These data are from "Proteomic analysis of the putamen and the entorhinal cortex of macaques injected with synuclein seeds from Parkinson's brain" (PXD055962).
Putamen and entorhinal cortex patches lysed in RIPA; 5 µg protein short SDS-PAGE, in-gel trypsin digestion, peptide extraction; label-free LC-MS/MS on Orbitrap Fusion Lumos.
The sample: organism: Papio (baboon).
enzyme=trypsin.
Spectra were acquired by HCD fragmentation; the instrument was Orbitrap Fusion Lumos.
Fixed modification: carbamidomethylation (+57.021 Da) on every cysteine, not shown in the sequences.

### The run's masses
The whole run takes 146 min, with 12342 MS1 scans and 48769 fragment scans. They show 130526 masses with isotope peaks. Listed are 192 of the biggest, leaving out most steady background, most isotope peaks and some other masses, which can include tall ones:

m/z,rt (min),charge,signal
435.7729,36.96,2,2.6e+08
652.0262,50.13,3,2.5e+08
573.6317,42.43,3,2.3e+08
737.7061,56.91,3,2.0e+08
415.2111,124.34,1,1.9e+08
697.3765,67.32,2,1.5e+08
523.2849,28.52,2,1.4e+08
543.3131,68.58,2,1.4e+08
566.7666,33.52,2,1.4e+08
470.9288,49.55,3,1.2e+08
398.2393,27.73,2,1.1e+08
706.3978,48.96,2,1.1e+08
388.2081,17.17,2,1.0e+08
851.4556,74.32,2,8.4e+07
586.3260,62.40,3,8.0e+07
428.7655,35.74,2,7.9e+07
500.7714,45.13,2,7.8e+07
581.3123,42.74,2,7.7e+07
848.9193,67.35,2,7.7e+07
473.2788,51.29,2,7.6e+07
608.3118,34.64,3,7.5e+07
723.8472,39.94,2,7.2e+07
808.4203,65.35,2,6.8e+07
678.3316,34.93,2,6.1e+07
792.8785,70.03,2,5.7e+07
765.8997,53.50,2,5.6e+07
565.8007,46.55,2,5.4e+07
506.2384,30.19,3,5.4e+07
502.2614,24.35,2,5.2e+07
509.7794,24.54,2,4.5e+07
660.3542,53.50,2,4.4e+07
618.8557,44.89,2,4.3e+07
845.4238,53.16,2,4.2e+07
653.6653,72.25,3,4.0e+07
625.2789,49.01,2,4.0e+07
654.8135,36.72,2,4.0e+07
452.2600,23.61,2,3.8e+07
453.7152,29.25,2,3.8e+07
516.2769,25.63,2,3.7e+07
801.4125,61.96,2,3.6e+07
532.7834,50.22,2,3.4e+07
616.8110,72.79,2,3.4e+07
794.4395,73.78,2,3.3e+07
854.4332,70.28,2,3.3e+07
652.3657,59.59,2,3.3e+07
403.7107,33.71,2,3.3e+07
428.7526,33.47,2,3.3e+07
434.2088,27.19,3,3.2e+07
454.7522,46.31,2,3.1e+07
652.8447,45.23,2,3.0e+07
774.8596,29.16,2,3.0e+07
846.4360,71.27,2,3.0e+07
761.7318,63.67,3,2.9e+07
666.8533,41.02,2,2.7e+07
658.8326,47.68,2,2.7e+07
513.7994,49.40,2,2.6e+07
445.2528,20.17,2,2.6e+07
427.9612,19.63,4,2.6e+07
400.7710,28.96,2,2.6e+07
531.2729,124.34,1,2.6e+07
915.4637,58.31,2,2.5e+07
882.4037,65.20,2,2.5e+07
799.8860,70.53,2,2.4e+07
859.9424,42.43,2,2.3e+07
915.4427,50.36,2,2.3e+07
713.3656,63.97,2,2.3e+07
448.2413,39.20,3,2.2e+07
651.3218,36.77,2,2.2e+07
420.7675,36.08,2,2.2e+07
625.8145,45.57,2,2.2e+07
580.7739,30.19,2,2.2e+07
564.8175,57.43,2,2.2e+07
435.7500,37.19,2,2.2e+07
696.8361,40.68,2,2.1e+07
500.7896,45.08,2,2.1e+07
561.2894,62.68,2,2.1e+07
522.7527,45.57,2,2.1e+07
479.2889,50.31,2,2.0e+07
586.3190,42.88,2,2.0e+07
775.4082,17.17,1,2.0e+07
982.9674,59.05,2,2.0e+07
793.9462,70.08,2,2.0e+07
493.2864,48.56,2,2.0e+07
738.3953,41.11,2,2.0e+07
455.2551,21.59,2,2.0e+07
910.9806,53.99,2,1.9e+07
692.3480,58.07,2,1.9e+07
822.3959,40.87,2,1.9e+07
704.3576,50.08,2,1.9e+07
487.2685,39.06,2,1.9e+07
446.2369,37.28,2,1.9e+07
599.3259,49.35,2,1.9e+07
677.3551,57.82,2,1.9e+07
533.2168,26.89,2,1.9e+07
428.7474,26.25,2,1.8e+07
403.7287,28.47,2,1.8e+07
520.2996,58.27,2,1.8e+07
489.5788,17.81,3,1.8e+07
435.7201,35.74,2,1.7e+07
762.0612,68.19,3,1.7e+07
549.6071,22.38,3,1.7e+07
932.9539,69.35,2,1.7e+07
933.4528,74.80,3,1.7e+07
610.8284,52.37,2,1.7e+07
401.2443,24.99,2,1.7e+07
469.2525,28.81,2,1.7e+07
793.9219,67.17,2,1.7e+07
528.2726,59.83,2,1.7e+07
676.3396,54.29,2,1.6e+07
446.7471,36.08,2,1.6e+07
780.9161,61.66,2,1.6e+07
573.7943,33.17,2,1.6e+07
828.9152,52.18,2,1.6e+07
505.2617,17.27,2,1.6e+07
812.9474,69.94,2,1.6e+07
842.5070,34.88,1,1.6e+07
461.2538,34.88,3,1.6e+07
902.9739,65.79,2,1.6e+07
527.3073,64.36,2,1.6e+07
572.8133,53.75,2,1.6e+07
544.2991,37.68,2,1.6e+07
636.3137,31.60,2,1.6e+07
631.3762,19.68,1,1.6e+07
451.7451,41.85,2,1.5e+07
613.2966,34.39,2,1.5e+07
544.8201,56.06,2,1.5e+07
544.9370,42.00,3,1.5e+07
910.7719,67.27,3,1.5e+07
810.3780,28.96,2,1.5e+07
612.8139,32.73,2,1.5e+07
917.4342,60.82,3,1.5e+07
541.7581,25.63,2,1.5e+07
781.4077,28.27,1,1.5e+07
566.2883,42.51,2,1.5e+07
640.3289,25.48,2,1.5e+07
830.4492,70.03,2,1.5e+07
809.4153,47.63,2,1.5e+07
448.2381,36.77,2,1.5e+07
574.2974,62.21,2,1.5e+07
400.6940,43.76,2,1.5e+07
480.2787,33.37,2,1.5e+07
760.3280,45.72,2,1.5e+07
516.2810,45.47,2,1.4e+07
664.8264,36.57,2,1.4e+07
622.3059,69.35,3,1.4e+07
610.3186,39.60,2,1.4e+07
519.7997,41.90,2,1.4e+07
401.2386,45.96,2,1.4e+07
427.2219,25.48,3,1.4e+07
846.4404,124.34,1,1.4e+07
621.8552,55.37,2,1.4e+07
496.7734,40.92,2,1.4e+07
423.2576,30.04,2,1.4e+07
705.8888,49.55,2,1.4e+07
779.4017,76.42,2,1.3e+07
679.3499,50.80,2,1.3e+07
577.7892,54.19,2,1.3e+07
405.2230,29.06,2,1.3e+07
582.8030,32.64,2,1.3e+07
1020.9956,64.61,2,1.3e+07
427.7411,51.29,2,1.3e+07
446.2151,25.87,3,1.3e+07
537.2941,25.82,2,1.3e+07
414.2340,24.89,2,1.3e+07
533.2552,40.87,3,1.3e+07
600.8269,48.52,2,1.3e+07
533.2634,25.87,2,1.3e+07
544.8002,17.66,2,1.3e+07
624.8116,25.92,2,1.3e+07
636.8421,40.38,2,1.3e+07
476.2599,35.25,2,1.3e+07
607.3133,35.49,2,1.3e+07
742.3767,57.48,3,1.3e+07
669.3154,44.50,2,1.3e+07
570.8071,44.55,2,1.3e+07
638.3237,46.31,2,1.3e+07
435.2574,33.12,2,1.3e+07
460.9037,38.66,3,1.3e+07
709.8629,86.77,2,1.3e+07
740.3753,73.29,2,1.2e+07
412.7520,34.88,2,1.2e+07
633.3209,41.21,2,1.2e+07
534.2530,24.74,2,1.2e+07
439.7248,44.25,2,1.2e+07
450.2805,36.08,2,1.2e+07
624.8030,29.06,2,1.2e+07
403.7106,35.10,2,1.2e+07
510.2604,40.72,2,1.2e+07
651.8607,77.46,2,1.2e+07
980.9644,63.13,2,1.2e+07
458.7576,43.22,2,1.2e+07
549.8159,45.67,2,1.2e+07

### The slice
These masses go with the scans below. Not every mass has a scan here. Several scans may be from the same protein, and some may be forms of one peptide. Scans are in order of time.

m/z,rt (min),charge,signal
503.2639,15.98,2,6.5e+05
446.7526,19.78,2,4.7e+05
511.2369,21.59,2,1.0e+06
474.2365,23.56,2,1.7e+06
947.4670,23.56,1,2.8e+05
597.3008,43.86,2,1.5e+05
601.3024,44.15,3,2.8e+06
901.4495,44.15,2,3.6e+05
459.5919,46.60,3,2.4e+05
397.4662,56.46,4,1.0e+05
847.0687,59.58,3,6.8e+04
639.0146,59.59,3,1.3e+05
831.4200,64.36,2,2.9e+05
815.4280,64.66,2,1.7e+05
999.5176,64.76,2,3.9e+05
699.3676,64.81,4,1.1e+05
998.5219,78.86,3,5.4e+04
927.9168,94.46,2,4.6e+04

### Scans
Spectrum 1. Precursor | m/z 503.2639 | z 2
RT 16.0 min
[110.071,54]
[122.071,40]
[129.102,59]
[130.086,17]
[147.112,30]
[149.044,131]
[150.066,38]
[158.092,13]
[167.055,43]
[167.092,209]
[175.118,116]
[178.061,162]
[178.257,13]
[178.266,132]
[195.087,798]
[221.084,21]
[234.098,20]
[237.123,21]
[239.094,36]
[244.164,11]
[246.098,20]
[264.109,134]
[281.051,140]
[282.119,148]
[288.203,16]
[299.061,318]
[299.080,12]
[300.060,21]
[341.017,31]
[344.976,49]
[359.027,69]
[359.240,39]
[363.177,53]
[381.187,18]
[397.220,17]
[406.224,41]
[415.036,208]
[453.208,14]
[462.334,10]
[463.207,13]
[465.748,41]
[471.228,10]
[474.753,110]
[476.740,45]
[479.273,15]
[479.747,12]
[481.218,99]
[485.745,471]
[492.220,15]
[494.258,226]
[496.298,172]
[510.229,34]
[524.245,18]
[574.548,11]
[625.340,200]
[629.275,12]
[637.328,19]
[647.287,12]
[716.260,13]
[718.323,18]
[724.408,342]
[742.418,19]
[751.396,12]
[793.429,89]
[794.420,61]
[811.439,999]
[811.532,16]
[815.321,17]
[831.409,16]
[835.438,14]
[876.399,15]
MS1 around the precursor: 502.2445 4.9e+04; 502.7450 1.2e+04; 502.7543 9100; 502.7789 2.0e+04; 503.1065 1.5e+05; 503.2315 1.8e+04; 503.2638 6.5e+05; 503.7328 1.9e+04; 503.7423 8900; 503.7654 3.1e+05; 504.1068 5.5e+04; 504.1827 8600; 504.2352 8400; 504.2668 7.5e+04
Assignments: y1 +R (175.118), y2 +L (288.203), y3 +A (359.240), y4 +H (496.298), y5 +E (625.340), y6 +V (724.408), y7 +S (811.439), y7(2+) (406.224), y8(2+) +H (474.753), b2 +GH (195.087), b3 +S (282.119), b4 +V (381.187), b5 +E (510.229), b6 +H (647.287), b7 +A (718.323), b8 +L (831.409), y1-NH3 (158.092), y4-NH3 (479.273), y7-H2O (793.429), y7-NH3 (794.420), y7-H2O(2+) (397.220), y8-H2O(2+) (465.748), b3-H2O (264.109), b4-H2O (363.177), b5-H2O (492.220), b6-H2O (629.275), a2 (167.092), precursor-H2O(2+) (494.258), int HSVE (453.208), immonium H (110.071)
What it could be:
1. GHSVEHALR	near certain, 99%
Source protein: Heat shock 70 kDa protein 12A (HSPA12A, A0A2I3LY16, Papio anubis)

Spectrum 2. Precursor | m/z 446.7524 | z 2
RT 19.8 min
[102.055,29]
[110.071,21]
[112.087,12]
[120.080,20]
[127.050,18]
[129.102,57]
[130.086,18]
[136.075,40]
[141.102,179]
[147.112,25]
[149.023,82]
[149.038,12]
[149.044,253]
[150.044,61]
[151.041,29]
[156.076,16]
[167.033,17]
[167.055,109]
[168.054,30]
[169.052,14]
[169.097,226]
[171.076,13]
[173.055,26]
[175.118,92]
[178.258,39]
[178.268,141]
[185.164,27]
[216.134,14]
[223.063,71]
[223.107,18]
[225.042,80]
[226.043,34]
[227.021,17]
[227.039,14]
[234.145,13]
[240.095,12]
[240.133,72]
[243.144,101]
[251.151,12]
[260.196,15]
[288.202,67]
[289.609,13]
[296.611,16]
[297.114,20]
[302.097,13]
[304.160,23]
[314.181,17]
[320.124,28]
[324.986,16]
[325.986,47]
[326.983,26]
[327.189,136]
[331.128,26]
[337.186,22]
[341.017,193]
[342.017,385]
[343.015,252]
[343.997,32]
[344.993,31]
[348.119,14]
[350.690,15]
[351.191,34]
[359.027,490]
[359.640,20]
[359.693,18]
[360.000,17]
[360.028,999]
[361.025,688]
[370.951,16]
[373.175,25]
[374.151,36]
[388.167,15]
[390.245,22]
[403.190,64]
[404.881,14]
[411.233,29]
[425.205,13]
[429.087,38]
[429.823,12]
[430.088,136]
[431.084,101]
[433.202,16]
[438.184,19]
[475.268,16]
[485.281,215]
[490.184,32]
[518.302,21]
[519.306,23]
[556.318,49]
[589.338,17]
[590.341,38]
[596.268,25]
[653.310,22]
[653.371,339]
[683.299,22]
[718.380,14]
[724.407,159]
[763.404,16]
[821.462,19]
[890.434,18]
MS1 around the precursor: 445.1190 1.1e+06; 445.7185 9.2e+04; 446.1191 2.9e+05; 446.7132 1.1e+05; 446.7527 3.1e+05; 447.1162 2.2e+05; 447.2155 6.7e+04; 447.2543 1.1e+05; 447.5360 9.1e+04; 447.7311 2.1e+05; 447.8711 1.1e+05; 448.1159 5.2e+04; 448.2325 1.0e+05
Assignments: y1 +R (175.118), y2 +E (304.160), y6 (724.407), y7 +P (821.462), y7(2+) (411.233), b2 +AP (169.097), b6 (589.338), b7 +E (718.380), b7(2+) (359.693), b7-H2O(2+) (350.690), a2 (141.102), immonium E (102.055), immonium H (110.071), immonium R-NH3 (112.087)
What it could be:
1. APIHLGER	likely, 80%
2. other	long shot, 20%
Source protein: Zinc finger protein 623 (ZNF623, A0A8I5R5H3, Papio anubis), if the peptide is right

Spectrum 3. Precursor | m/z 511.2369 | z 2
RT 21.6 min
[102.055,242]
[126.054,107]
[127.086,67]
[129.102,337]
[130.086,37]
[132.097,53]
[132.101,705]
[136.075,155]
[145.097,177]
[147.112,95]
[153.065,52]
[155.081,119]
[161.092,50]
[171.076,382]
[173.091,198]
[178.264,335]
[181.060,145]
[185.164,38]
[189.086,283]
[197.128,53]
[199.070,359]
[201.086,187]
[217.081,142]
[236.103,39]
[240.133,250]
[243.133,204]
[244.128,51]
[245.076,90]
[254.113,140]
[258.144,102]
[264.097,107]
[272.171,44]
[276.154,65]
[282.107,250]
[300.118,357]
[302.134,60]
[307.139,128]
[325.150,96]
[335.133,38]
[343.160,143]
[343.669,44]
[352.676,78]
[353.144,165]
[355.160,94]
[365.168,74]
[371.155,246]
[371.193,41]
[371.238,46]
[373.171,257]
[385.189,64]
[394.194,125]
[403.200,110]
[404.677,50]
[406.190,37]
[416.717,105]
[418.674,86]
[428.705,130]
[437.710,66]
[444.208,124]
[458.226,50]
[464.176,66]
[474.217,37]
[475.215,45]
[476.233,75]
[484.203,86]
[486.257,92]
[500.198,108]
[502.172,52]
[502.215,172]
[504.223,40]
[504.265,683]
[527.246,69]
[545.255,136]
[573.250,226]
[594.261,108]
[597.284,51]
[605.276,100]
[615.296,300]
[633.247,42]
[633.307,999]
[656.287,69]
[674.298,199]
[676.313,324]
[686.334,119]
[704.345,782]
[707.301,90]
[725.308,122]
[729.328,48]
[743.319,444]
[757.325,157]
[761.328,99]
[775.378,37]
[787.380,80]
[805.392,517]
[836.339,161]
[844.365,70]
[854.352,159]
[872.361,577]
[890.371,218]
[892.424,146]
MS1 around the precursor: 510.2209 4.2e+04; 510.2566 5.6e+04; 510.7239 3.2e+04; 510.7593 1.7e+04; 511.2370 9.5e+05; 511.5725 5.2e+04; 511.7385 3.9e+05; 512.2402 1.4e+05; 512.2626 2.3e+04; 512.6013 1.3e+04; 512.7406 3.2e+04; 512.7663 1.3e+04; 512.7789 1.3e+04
Assignments: y1 +L (132.101), y4 +KDE (504.265), y5 +E (633.307), y6 +A (704.345), y6(2+) (352.676), y7 +T (805.392), y7(2+) (403.200), y8 +S (892.424), b2 +ES (217.081), b7 (761.328), b8 +E (890.371), y2-H2O (243.133), y4-H2O (486.257), y5-H2O (615.296), y6-H2O (686.334), y6-H2O(2+) (343.669), y7-H2O (787.380), y7-H2O(2+) (394.194), y8-H2O(2+) (437.710), b2-H2O (199.070), b3-H2O (300.118), b4-H2O (371.155), b5-H2O (500.198), b7-H2O (743.319), b8-H2O (872.361), a1 (102.055), a2 (189.086), int TA-CO (145.097), int TA-H2O (155.081), int TA (173.091), int AE (201.086), int EK-H2O (240.133), int KD (244.128), int DE (245.076), int EK (258.144), int TAE (302.134), int EKD-H2O (355.160), int EKD (373.171), int AEKD (444.208), int EKDE (502.215)
What it could be:
1. ESTAEKDEL	near certain, 99%
Source protein: Endoplasmin (HSP90B1, A0A096MX62, Papio anubis)

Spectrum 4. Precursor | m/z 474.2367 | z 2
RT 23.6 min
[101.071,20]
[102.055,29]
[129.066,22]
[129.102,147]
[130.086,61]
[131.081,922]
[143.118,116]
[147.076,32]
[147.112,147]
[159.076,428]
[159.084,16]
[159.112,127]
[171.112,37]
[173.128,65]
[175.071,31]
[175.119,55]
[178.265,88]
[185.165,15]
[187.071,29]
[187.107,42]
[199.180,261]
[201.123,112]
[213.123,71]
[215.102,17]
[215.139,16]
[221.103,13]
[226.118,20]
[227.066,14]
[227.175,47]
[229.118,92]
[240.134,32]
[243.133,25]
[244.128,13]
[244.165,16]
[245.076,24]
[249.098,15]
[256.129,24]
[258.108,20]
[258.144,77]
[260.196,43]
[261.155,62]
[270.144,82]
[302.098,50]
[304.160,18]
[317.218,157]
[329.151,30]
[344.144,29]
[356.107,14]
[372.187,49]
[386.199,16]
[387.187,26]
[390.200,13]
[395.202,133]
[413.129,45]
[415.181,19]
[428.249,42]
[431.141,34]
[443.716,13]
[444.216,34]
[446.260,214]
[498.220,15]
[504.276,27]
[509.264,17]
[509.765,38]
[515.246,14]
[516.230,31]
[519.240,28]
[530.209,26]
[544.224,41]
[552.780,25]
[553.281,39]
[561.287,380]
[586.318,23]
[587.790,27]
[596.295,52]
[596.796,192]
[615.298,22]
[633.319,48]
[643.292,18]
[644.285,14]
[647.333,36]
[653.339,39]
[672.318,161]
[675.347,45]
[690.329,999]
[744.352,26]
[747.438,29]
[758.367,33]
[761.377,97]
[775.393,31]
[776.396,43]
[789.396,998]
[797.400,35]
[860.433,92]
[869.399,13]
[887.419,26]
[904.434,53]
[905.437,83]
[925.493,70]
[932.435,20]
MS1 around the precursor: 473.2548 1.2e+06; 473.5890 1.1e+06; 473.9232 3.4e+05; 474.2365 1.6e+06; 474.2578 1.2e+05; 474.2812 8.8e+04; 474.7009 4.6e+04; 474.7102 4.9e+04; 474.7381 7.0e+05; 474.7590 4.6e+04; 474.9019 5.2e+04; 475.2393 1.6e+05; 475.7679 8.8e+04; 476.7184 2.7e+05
Assignments: y1 +K (147.112), y3 +LG (317.218), y5 +ED (561.287), y6 +E (690.329), y7 +V (789.396), y7(2+) (395.202), b2 +GT (159.076), b3 +V (258.144), b4 +E (387.187), b5 +E (516.230), y1-H2O (129.102), y1-NH3 (130.086), y2-NH3 (187.107), y6-H2O (672.318), y7-H2O(2+) (386.199), b3-H2O (240.134), b5-H2O (498.220), a2 (131.081), int LG-CO (143.118), int LG (171.112), int TV-CO (173.128), int TV (201.123), int ED-H2O (227.066), int VE (229.118), int ED (245.076), int EDLG (415.181), immonium E (102.055)
What it could be:
1. GTVEEDLGK	near certain, 99%
Source protein: Endoplasmin (HSP90B1, A0A096MX62, Papio anubis)

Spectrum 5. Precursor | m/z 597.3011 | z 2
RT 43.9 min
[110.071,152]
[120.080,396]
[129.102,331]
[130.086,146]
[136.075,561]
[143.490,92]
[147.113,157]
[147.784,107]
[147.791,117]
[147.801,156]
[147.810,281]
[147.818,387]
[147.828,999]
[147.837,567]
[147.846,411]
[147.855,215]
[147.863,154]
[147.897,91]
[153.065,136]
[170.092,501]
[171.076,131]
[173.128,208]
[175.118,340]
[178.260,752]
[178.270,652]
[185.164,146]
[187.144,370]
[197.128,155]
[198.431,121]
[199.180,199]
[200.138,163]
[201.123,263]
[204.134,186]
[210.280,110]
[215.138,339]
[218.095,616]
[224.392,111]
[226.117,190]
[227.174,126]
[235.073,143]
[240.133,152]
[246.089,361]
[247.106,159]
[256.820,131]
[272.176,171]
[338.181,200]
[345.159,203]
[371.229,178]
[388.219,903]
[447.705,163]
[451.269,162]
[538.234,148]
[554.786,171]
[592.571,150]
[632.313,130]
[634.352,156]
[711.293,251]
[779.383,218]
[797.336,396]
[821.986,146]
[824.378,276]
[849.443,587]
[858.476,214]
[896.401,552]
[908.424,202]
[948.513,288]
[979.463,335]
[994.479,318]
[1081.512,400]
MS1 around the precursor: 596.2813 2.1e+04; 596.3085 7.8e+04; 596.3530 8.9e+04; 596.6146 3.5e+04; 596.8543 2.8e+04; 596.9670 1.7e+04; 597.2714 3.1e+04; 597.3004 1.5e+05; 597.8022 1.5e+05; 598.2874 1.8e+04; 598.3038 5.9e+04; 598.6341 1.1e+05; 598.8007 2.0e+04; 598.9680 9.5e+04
Assignments: y1 +K (147.113), y2 +G (204.134), y4 +PS (388.219), y6 +FV (634.352), y8 +NT (849.443), y9 +V (948.513), b2 +NM (246.089), b3 +V (345.159), y1-H2O (129.102), y1-NH3 (130.086), a2 (218.095), immonium F (120.080)
What it could be:
1. NMVNTFVPSGK	near certain, 99%
Source protein: Acid ceramidase (ASAH1, A0A2I3NBT2, Papio anubis)

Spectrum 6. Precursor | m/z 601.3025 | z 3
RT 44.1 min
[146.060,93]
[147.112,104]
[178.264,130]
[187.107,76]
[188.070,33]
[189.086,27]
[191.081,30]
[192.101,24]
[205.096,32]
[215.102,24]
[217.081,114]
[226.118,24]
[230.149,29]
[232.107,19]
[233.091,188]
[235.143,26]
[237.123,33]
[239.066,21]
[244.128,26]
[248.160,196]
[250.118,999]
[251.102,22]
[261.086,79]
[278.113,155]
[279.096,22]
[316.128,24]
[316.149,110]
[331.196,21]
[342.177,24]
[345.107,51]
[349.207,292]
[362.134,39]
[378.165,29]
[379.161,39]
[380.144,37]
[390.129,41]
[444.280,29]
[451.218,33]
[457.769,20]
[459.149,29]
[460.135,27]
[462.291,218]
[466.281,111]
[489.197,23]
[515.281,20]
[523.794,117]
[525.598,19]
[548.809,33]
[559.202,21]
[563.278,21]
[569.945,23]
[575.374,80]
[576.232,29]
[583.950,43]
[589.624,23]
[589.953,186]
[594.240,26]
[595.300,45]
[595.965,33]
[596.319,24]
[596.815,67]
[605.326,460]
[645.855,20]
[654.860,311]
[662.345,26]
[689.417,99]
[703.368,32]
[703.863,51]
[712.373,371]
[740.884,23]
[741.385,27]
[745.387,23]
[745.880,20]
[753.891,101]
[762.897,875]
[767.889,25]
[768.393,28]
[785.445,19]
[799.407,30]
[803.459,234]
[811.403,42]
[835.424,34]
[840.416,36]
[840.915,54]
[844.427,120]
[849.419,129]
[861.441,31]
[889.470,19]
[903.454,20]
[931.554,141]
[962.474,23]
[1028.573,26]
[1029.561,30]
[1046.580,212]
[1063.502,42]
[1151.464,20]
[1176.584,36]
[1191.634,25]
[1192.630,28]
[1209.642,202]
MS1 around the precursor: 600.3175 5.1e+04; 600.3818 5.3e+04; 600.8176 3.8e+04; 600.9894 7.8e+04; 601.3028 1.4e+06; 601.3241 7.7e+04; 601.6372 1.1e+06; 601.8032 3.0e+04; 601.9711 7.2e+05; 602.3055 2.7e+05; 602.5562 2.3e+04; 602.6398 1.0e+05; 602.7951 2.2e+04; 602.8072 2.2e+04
Assignments: y1 +K (147.112), y2 +T (248.160), y3 +T (349.207), y4 +L (462.291), y5 +L (575.374), y6 +N (689.417), y7 +N (803.459), y8 +K (931.554), y8(2+) (466.281), y9 +D (1046.580), y9(2+) (523.794), y10 +Y (1209.642), y10(2+) (605.326), y11(2+) +V (654.860), y12(2+) +D (712.373), y13(2+) +T (762.897), y14(2+) +Y (844.427), b2 +NY (278.113), b3 +T (379.161), y2-H2O (230.149), y3-H2O (331.196), y4-H2O (444.280), y7-H2O (785.445), y8-NH3(2+) (457.769), y9-H2O (1028.573), y9-NH3 (1029.561), y9-NH3(2+) (515.281), y10-H2O (1191.634), y10-H2O(2+) (596.319), y10-NH3(2+) (596.815), y11-H2O(2+) (645.855), y12-H2O(2+) (703.368), y12-NH3(2+) (703.863), y13-H2O(2+) (753.891), y14-H2O(2+) (835.424), b2-NH3 (261.086), b3-NH3 (362.134), b5-NH3 (576.232), a2 (250.118), precursor-H2O(3+) (595.300), int DV-CO (187.107), int TD-CO (189.086), int DV (215.102), int TD (217.081), int DK (244.128), int YD-CO (251.102), int YD (279.096), int TDV (316.149), int NNL (342.177), int DVY (378.165), int YTD (380.144), y10-H2O iso1 (1192.630)
What it could be:
1. NYTDVYDKNNLLTTK	near certain, 99%
Source protein: Guanine deaminase (GDA, A0A096P1R9, Papio anubis)
Looks chimeric with: NRPSSGSLIQVVTTEGR, charge 3, m/z 600.99; its peaks: y5 (563.278), y6 (662.345), b8 (799.407), y8 (889.470)

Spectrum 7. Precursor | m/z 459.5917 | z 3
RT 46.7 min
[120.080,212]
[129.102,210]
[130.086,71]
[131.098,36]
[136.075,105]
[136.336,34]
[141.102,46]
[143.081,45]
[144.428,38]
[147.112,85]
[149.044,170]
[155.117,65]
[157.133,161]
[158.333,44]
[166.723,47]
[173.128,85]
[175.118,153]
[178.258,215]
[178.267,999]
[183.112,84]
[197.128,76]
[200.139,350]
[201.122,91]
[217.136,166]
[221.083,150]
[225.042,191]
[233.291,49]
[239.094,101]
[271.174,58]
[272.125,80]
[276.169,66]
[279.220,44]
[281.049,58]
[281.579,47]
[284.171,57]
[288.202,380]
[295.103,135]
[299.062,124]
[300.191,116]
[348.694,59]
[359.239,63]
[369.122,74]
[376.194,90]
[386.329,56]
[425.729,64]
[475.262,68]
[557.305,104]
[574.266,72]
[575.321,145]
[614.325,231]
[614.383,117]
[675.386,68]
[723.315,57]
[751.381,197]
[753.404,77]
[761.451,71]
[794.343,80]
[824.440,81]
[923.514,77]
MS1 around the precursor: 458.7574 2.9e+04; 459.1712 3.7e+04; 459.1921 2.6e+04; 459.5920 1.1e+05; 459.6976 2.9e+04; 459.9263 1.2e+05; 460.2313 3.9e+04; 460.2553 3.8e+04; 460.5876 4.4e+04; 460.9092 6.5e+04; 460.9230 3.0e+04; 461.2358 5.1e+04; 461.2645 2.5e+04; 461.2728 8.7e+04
Assignments: y1 +R (175.118), y2 +L (288.202), y5 +PGD (557.305), y6 +G (614.325), y7 +H (751.381), y7(2+) (376.194), y8(2+) +V (425.729), y9(2+) +V (475.262), y11(2+) +SL (575.321), y2-NH3 (271.174), a2 (200.139), int SLV (300.191)
What it could be:
1. NLSLVVHGPGDLR	near certain, 99%
Source protein: Sorbitol dehydrogenase (SORD, A0A2I3MAV2, Papio anubis)

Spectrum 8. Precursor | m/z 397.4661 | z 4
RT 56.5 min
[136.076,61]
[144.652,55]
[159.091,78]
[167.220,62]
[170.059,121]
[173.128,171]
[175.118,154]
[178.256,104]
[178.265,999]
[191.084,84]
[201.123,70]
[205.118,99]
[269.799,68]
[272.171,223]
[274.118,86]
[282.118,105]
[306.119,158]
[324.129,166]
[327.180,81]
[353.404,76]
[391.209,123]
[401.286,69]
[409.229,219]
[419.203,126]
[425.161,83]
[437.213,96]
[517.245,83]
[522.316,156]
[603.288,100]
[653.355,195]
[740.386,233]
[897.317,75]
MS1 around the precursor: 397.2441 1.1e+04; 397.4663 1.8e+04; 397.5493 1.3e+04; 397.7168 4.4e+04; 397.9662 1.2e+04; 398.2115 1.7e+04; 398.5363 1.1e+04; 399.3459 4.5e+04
Assignments: y1 +R (175.118), y2 +P (272.171), y3 +H (409.229), y3(2+) (205.118), y4 +I (522.316), y5 +M (653.355), y5(2+) (327.180), y6 +S (740.386), b3 +EGH (324.129), b4 +L (437.213), b3-H2O (306.119), b4-H2O (419.203), b6-H2O (603.288), int SI-CO (173.128), int SI (201.123)
What it could be:
1. EGHLPSILSMIHPR	near certain, 99%
Source protein: Solute carrier family 7 member 5 (SLC7A5, A0A096N2R0, Papio anubis)

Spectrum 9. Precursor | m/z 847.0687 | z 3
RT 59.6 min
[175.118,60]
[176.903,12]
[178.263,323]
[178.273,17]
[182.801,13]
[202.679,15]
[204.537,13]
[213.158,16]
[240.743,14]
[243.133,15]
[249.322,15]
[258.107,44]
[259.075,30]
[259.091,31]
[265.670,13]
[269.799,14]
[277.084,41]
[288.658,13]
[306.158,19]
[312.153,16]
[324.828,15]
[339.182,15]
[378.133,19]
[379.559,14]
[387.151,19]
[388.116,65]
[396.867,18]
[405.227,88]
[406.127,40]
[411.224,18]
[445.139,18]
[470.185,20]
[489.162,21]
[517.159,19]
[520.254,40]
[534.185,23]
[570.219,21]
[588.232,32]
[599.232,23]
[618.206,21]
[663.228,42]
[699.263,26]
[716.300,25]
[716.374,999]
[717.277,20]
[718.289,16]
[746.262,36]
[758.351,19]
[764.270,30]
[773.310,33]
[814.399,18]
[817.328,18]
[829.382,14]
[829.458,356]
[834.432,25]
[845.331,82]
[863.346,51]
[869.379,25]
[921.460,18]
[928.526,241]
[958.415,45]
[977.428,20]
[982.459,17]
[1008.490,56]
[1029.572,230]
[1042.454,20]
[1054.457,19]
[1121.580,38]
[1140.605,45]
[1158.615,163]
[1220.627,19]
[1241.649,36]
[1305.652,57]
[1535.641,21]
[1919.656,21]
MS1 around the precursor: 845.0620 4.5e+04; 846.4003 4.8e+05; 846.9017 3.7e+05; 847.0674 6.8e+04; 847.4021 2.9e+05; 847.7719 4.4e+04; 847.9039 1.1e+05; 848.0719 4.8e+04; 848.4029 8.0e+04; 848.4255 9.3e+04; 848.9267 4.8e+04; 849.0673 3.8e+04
Assignments: y9 (834.432), y10 +S (921.460), y11 +S (1008.490), y12 +L (1121.580), y13 +V (1220.627), b6 (773.310), b6(2+) (387.151), b9-H2O (1042.454)
What it could be:
1. YEHDDIVSTVCVLSSGTQAVSGSK	very likely, 90%
Source protein: Methylosome protein WDR77 (WDR77, A0A096N059, Papio anubis)

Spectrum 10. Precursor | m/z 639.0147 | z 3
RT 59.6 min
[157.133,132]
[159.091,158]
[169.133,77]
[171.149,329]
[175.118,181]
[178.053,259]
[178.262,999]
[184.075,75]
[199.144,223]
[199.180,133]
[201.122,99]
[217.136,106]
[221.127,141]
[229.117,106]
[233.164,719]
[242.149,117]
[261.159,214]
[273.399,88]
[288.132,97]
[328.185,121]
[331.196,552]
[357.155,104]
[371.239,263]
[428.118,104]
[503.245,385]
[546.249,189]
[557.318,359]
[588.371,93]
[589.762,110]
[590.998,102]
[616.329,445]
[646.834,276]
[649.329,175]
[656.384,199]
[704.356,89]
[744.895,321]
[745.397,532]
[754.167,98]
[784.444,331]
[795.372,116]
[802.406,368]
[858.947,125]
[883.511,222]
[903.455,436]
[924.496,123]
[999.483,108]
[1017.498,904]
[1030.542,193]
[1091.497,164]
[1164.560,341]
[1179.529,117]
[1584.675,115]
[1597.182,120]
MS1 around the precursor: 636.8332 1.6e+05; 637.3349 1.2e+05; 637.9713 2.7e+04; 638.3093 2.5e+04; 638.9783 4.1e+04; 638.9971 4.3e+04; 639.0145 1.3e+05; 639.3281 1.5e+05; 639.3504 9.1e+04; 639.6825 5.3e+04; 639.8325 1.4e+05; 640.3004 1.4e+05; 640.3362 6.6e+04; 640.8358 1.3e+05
Assignments: y1 +R (175.118), y5 (649.329), y7 +FK (924.496), y11(2+) (646.834), y13(2+) +PV (744.895), y15(2+) +VE (858.947), b2 +VV (199.144), a2 (171.149), y13(2+) iso1 (745.397)
What it could be:
1. VVVEPVGPVDFKPETFR	very likely, 90%
Source protein: Large ribosomal subunit protein mL37 (MRPL37, A0A096N932, Papio anubis)
Looks chimeric with: IFNTWLGDPSK, charge 2, m/z 639.33; its peaks: b2 (261.159), y3 (331.196), y5 (503.245), y6 (616.329), y7 (802.406), y8 (903.455), y9 (1017.498), y10 (1164.560)

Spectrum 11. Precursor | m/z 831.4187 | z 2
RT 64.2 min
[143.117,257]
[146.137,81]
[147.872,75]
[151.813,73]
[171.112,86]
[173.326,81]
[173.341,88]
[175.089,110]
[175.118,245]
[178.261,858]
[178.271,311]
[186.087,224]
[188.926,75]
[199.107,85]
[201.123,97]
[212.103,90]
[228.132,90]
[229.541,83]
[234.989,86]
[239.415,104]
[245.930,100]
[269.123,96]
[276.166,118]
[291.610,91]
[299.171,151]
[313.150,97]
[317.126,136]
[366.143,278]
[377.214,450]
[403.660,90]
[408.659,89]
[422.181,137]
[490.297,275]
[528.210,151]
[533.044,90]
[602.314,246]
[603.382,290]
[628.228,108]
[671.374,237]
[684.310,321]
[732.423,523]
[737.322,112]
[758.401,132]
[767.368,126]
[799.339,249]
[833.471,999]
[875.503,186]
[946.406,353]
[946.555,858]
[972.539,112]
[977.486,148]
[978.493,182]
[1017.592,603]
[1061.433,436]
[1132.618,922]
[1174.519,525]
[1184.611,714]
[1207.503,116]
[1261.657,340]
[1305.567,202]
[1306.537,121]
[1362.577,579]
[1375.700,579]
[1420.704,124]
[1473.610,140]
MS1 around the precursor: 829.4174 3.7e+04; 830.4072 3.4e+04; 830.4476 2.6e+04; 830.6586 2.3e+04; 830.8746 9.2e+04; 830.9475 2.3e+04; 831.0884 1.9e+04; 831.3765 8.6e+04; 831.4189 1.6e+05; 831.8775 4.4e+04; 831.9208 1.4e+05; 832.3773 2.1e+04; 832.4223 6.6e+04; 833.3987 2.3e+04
Assignments: y1 +R (175.118), y2 +T (276.166), y3 +T (377.214), y4 +L (490.297), y5 +I (603.382), y6 +E (732.423), y7 +T (833.471), y8 +L (946.555), y9 +A (1017.592), y10 +D (1132.618), y11 +E (1261.657), y12 +N (1375.700), b3 +GAG (186.087), b4-H2O (269.123)
What it could be:
1. GAGTNEDALTEILTTR	near certain, 99%
Source protein: Annexin (ANXA3, A0A096NWU5, Papio anubis)
Looks chimeric with: AMYLPDTLSPADQLK, charge 2, m/z 831.92; its peaks: y6 (671.374), y7 (758.401), y9 (972.539), y11 (1184.611)

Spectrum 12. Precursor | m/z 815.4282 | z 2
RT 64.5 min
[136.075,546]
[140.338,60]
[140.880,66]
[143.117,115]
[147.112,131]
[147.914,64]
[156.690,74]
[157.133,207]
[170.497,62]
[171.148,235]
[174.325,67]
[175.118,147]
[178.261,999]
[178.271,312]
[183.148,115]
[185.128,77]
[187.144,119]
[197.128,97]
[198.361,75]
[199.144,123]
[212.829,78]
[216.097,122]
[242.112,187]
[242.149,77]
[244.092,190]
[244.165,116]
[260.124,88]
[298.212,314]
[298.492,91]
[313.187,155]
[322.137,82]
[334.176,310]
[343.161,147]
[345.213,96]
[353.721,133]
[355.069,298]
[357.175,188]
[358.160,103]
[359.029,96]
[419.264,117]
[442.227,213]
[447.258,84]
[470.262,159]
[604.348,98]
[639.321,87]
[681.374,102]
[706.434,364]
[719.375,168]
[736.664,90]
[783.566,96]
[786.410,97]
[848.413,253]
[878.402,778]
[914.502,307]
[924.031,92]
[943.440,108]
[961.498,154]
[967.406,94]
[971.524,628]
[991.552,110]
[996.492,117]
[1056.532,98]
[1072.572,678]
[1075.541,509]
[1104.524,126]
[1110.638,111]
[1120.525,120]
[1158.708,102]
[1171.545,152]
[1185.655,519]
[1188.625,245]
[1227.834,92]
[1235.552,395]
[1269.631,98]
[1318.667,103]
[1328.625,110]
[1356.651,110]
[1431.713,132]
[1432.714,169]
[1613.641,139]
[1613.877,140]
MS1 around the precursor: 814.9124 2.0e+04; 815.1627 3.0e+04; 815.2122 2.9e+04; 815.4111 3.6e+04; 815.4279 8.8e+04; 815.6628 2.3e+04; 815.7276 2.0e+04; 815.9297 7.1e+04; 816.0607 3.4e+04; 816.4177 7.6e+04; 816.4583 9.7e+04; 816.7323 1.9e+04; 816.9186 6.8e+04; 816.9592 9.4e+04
Assignments: y1 +K (147.112), y5 (604.348), y6 +D (719.375), y7 +E (848.413), y8 +I (961.498), y9 +N (1075.541), y10 +I (1188.625), y12 +NE (1431.713), b2 +VV (199.144), b3 +N (313.187), b4 +E (442.227), a2 (171.148), y12 iso1 (1432.714)
What it could be:
1. VVNEINIEDLCLAK	near certain, 99%
Source protein: CDGSH iron-sulfur domain-containing protein 2 (CISD2, A0A096NA12, Papio anubis)
Looks chimeric with: AILVDLEPGTM[Oxidation]DSVR, charge 2, m/z 816.42; its peaks: y1 (175.118), b2 (185.128), b3 (298.212), y8 (878.402), y10 (1120.525), y11 (1235.552)

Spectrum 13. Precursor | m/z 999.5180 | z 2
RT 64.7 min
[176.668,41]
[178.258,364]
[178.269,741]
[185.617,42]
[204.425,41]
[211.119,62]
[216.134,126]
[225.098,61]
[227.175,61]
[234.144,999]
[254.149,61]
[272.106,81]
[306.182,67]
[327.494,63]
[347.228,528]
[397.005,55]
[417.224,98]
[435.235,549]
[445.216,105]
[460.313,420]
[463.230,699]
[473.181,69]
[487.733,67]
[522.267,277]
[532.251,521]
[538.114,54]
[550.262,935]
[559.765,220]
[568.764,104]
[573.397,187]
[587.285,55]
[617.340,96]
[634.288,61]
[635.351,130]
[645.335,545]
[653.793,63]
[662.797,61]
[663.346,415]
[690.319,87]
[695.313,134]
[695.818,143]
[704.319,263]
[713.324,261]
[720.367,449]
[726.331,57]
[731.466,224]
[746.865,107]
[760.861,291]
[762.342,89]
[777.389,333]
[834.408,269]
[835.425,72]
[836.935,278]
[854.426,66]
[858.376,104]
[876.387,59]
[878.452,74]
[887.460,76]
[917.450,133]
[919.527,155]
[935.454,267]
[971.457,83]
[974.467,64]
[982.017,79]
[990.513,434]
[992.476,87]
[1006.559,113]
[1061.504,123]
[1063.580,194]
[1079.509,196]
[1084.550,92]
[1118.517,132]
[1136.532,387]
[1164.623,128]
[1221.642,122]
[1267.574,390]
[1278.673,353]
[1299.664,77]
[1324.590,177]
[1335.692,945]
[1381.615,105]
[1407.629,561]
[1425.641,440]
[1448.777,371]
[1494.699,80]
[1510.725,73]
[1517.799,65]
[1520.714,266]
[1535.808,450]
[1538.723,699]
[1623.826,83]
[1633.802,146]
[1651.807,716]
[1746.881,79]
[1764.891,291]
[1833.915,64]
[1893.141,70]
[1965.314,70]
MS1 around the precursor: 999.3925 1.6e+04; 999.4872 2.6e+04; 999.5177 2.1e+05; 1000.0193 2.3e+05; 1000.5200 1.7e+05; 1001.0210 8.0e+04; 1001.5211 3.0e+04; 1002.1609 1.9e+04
Assignments: no ion series assigned
What it could be: no confident match

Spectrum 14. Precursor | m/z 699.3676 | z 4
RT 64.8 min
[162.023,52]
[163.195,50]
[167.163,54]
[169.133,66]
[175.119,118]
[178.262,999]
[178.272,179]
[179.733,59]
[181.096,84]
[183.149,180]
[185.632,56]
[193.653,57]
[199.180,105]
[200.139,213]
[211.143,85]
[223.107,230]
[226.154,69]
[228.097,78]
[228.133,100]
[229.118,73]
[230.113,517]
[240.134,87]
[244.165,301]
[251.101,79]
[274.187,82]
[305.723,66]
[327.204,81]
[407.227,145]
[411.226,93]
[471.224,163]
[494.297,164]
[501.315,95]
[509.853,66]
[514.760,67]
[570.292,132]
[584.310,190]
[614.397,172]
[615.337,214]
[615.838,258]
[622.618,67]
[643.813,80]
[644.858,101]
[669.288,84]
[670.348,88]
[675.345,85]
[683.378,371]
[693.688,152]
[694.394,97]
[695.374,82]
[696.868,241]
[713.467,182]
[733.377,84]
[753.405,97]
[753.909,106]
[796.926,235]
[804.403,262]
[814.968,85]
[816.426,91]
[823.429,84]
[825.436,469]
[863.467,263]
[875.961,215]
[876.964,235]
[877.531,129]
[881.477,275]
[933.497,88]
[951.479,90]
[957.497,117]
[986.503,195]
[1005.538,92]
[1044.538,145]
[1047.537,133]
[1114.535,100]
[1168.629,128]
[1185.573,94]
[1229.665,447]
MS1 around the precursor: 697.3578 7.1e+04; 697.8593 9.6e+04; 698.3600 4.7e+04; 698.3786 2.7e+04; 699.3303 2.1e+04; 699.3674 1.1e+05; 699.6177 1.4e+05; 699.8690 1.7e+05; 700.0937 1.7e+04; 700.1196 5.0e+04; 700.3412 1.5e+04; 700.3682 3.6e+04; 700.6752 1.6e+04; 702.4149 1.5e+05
Assignments: y2 +PK (244.165), y3 +Y (407.227), y6 +PYH (804.403), y10 (1229.665), y10(2+) (615.337), y11(2+) +Y (696.868), y12(2+) +I (753.405), y13(2+) +S (796.926), y14(2+) +G (825.436), y15(2+) +T (875.961), y15(3+) (584.310), y16(2+) +Y (957.497), b5 (570.292), b6 +L (683.378), b8 +PT (881.477), b9 +Y (1044.538), y2-H2O (226.154), y14-H2O(2+) (816.426), y18-H2O(2+) (1047.537), b8-H2O (863.467), a2 (169.133), int PLME (471.224), y10(2+) iso1 (615.838), y12(2+) iso1 (753.909)
What it could be:
1. VPLMELPTYTGSIYPTVKPYHYPK	near certain, 99%
Source protein: A-type potassium channel modulatory protein DPP6 (DPP6, A0A2I3LJ98, Papio anubis)

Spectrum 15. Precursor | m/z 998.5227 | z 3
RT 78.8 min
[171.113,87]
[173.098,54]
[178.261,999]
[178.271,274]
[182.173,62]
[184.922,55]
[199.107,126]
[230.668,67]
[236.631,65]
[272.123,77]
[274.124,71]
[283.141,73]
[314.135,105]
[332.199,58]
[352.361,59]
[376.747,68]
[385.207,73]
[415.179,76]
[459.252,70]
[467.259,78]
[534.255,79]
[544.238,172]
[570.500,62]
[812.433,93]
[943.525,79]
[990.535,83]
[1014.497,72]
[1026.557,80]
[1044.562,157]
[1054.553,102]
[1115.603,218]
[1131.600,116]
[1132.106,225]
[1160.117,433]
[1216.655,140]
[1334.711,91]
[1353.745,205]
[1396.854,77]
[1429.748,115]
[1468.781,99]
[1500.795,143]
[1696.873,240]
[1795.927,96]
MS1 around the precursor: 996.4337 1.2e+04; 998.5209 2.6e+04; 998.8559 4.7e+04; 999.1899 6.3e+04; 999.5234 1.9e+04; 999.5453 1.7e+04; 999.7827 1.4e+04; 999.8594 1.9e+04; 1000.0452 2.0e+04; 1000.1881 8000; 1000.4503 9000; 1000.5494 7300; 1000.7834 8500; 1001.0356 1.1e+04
Assignments: y5 (459.252), y11 (1054.553), y14 +SLV (1353.745), y15 +D (1468.781), y17 +DL (1696.873), y18 +V (1795.927), y20(2+) +AL (990.535), y23(2+) +PNA (1131.600), y24(2+) +G (1160.117), y25(2+) +L (1216.655), b2 +TP (199.107), b4 +ES (415.179), b10 (1014.497), b5-H2O (544.238), a2 (171.113), int PNA (283.141), int PES (314.135), int PNAAL (467.259), y23(2+) iso1 (1132.106)
What it could be:
1. TPESFLGPNAALVDLDSLVSRPGPTPSGAK	very likely, 90%
Source protein: Epsin 1 (EPN1, A0A2I3MNB5, Papio anubis)

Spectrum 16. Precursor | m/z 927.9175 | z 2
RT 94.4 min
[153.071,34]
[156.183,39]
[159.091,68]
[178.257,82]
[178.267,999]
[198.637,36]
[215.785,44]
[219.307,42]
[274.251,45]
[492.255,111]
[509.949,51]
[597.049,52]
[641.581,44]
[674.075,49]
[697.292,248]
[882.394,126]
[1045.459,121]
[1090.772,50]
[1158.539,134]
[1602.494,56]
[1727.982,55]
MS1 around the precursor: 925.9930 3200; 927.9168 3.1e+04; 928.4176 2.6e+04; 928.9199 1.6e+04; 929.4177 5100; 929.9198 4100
Assignments: y4 (492.255), y7 +CVM (882.394), y8 +Y (1045.459), y9 +L (1158.539), b6 (697.292), immonium W (159.091)
What it could be:
1. [Gln->pyro-Glu]-QVWDNALYCVMGPYR	very likely, 90%
Source protein: Synaptic vesicle glycoprotein 2B (SV2B, A0A8I5NDE7, Papio anubis)

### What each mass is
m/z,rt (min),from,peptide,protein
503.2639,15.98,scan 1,GHSVEHALR,HSPA12A
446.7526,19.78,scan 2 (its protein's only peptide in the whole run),APIHLGER (uncertain),"ZNF623, if the peptide is right (rests on one peptide)"
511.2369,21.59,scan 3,ESTAEKDEL,HSP90B1
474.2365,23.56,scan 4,GTVEEDLGK,HSP90B1
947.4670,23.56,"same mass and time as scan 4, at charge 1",GTVEEDLGK,HSP90B1
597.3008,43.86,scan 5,NMVNTFVPSGK,ASAH1
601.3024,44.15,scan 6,NYTDVYDKNNLLTTK,GDA
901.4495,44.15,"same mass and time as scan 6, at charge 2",NYTDVYDKNNLLTTK,GDA
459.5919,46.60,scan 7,NLSLVVHGPGDLR,SORD
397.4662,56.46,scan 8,EGHLPSILSMIHPR,SLC7A5
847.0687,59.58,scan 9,YEHDDIVSTVCVLSSGTQAVSGSK,WDR77
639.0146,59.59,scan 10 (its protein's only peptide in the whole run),VVVEPVGPVDFKPETFR,MRPL37 (rests on one peptide)
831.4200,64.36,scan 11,GAGTNEDALTEILTTR,ANXA3
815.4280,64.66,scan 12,VVNEINIEDLCLAK,CISD2
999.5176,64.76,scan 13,unknown,-
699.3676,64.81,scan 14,VPLMELPTYTGSIYPTVKPYHYPK,DPP6
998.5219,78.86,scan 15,TPESFLGPNAALVDLDSLVSRPGPTPSGAK,EPN1
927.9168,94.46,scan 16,[Gln->pyro-Glu]-QVWDNALYCVMGPYR,SV2B

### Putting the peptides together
- Scans 3 and 4: 2 peptides of Endoplasmin (HSP90B1, A0A096MX62, Papio anubis). These scans cover residues 29-37 and 796-804 of its 804 residues.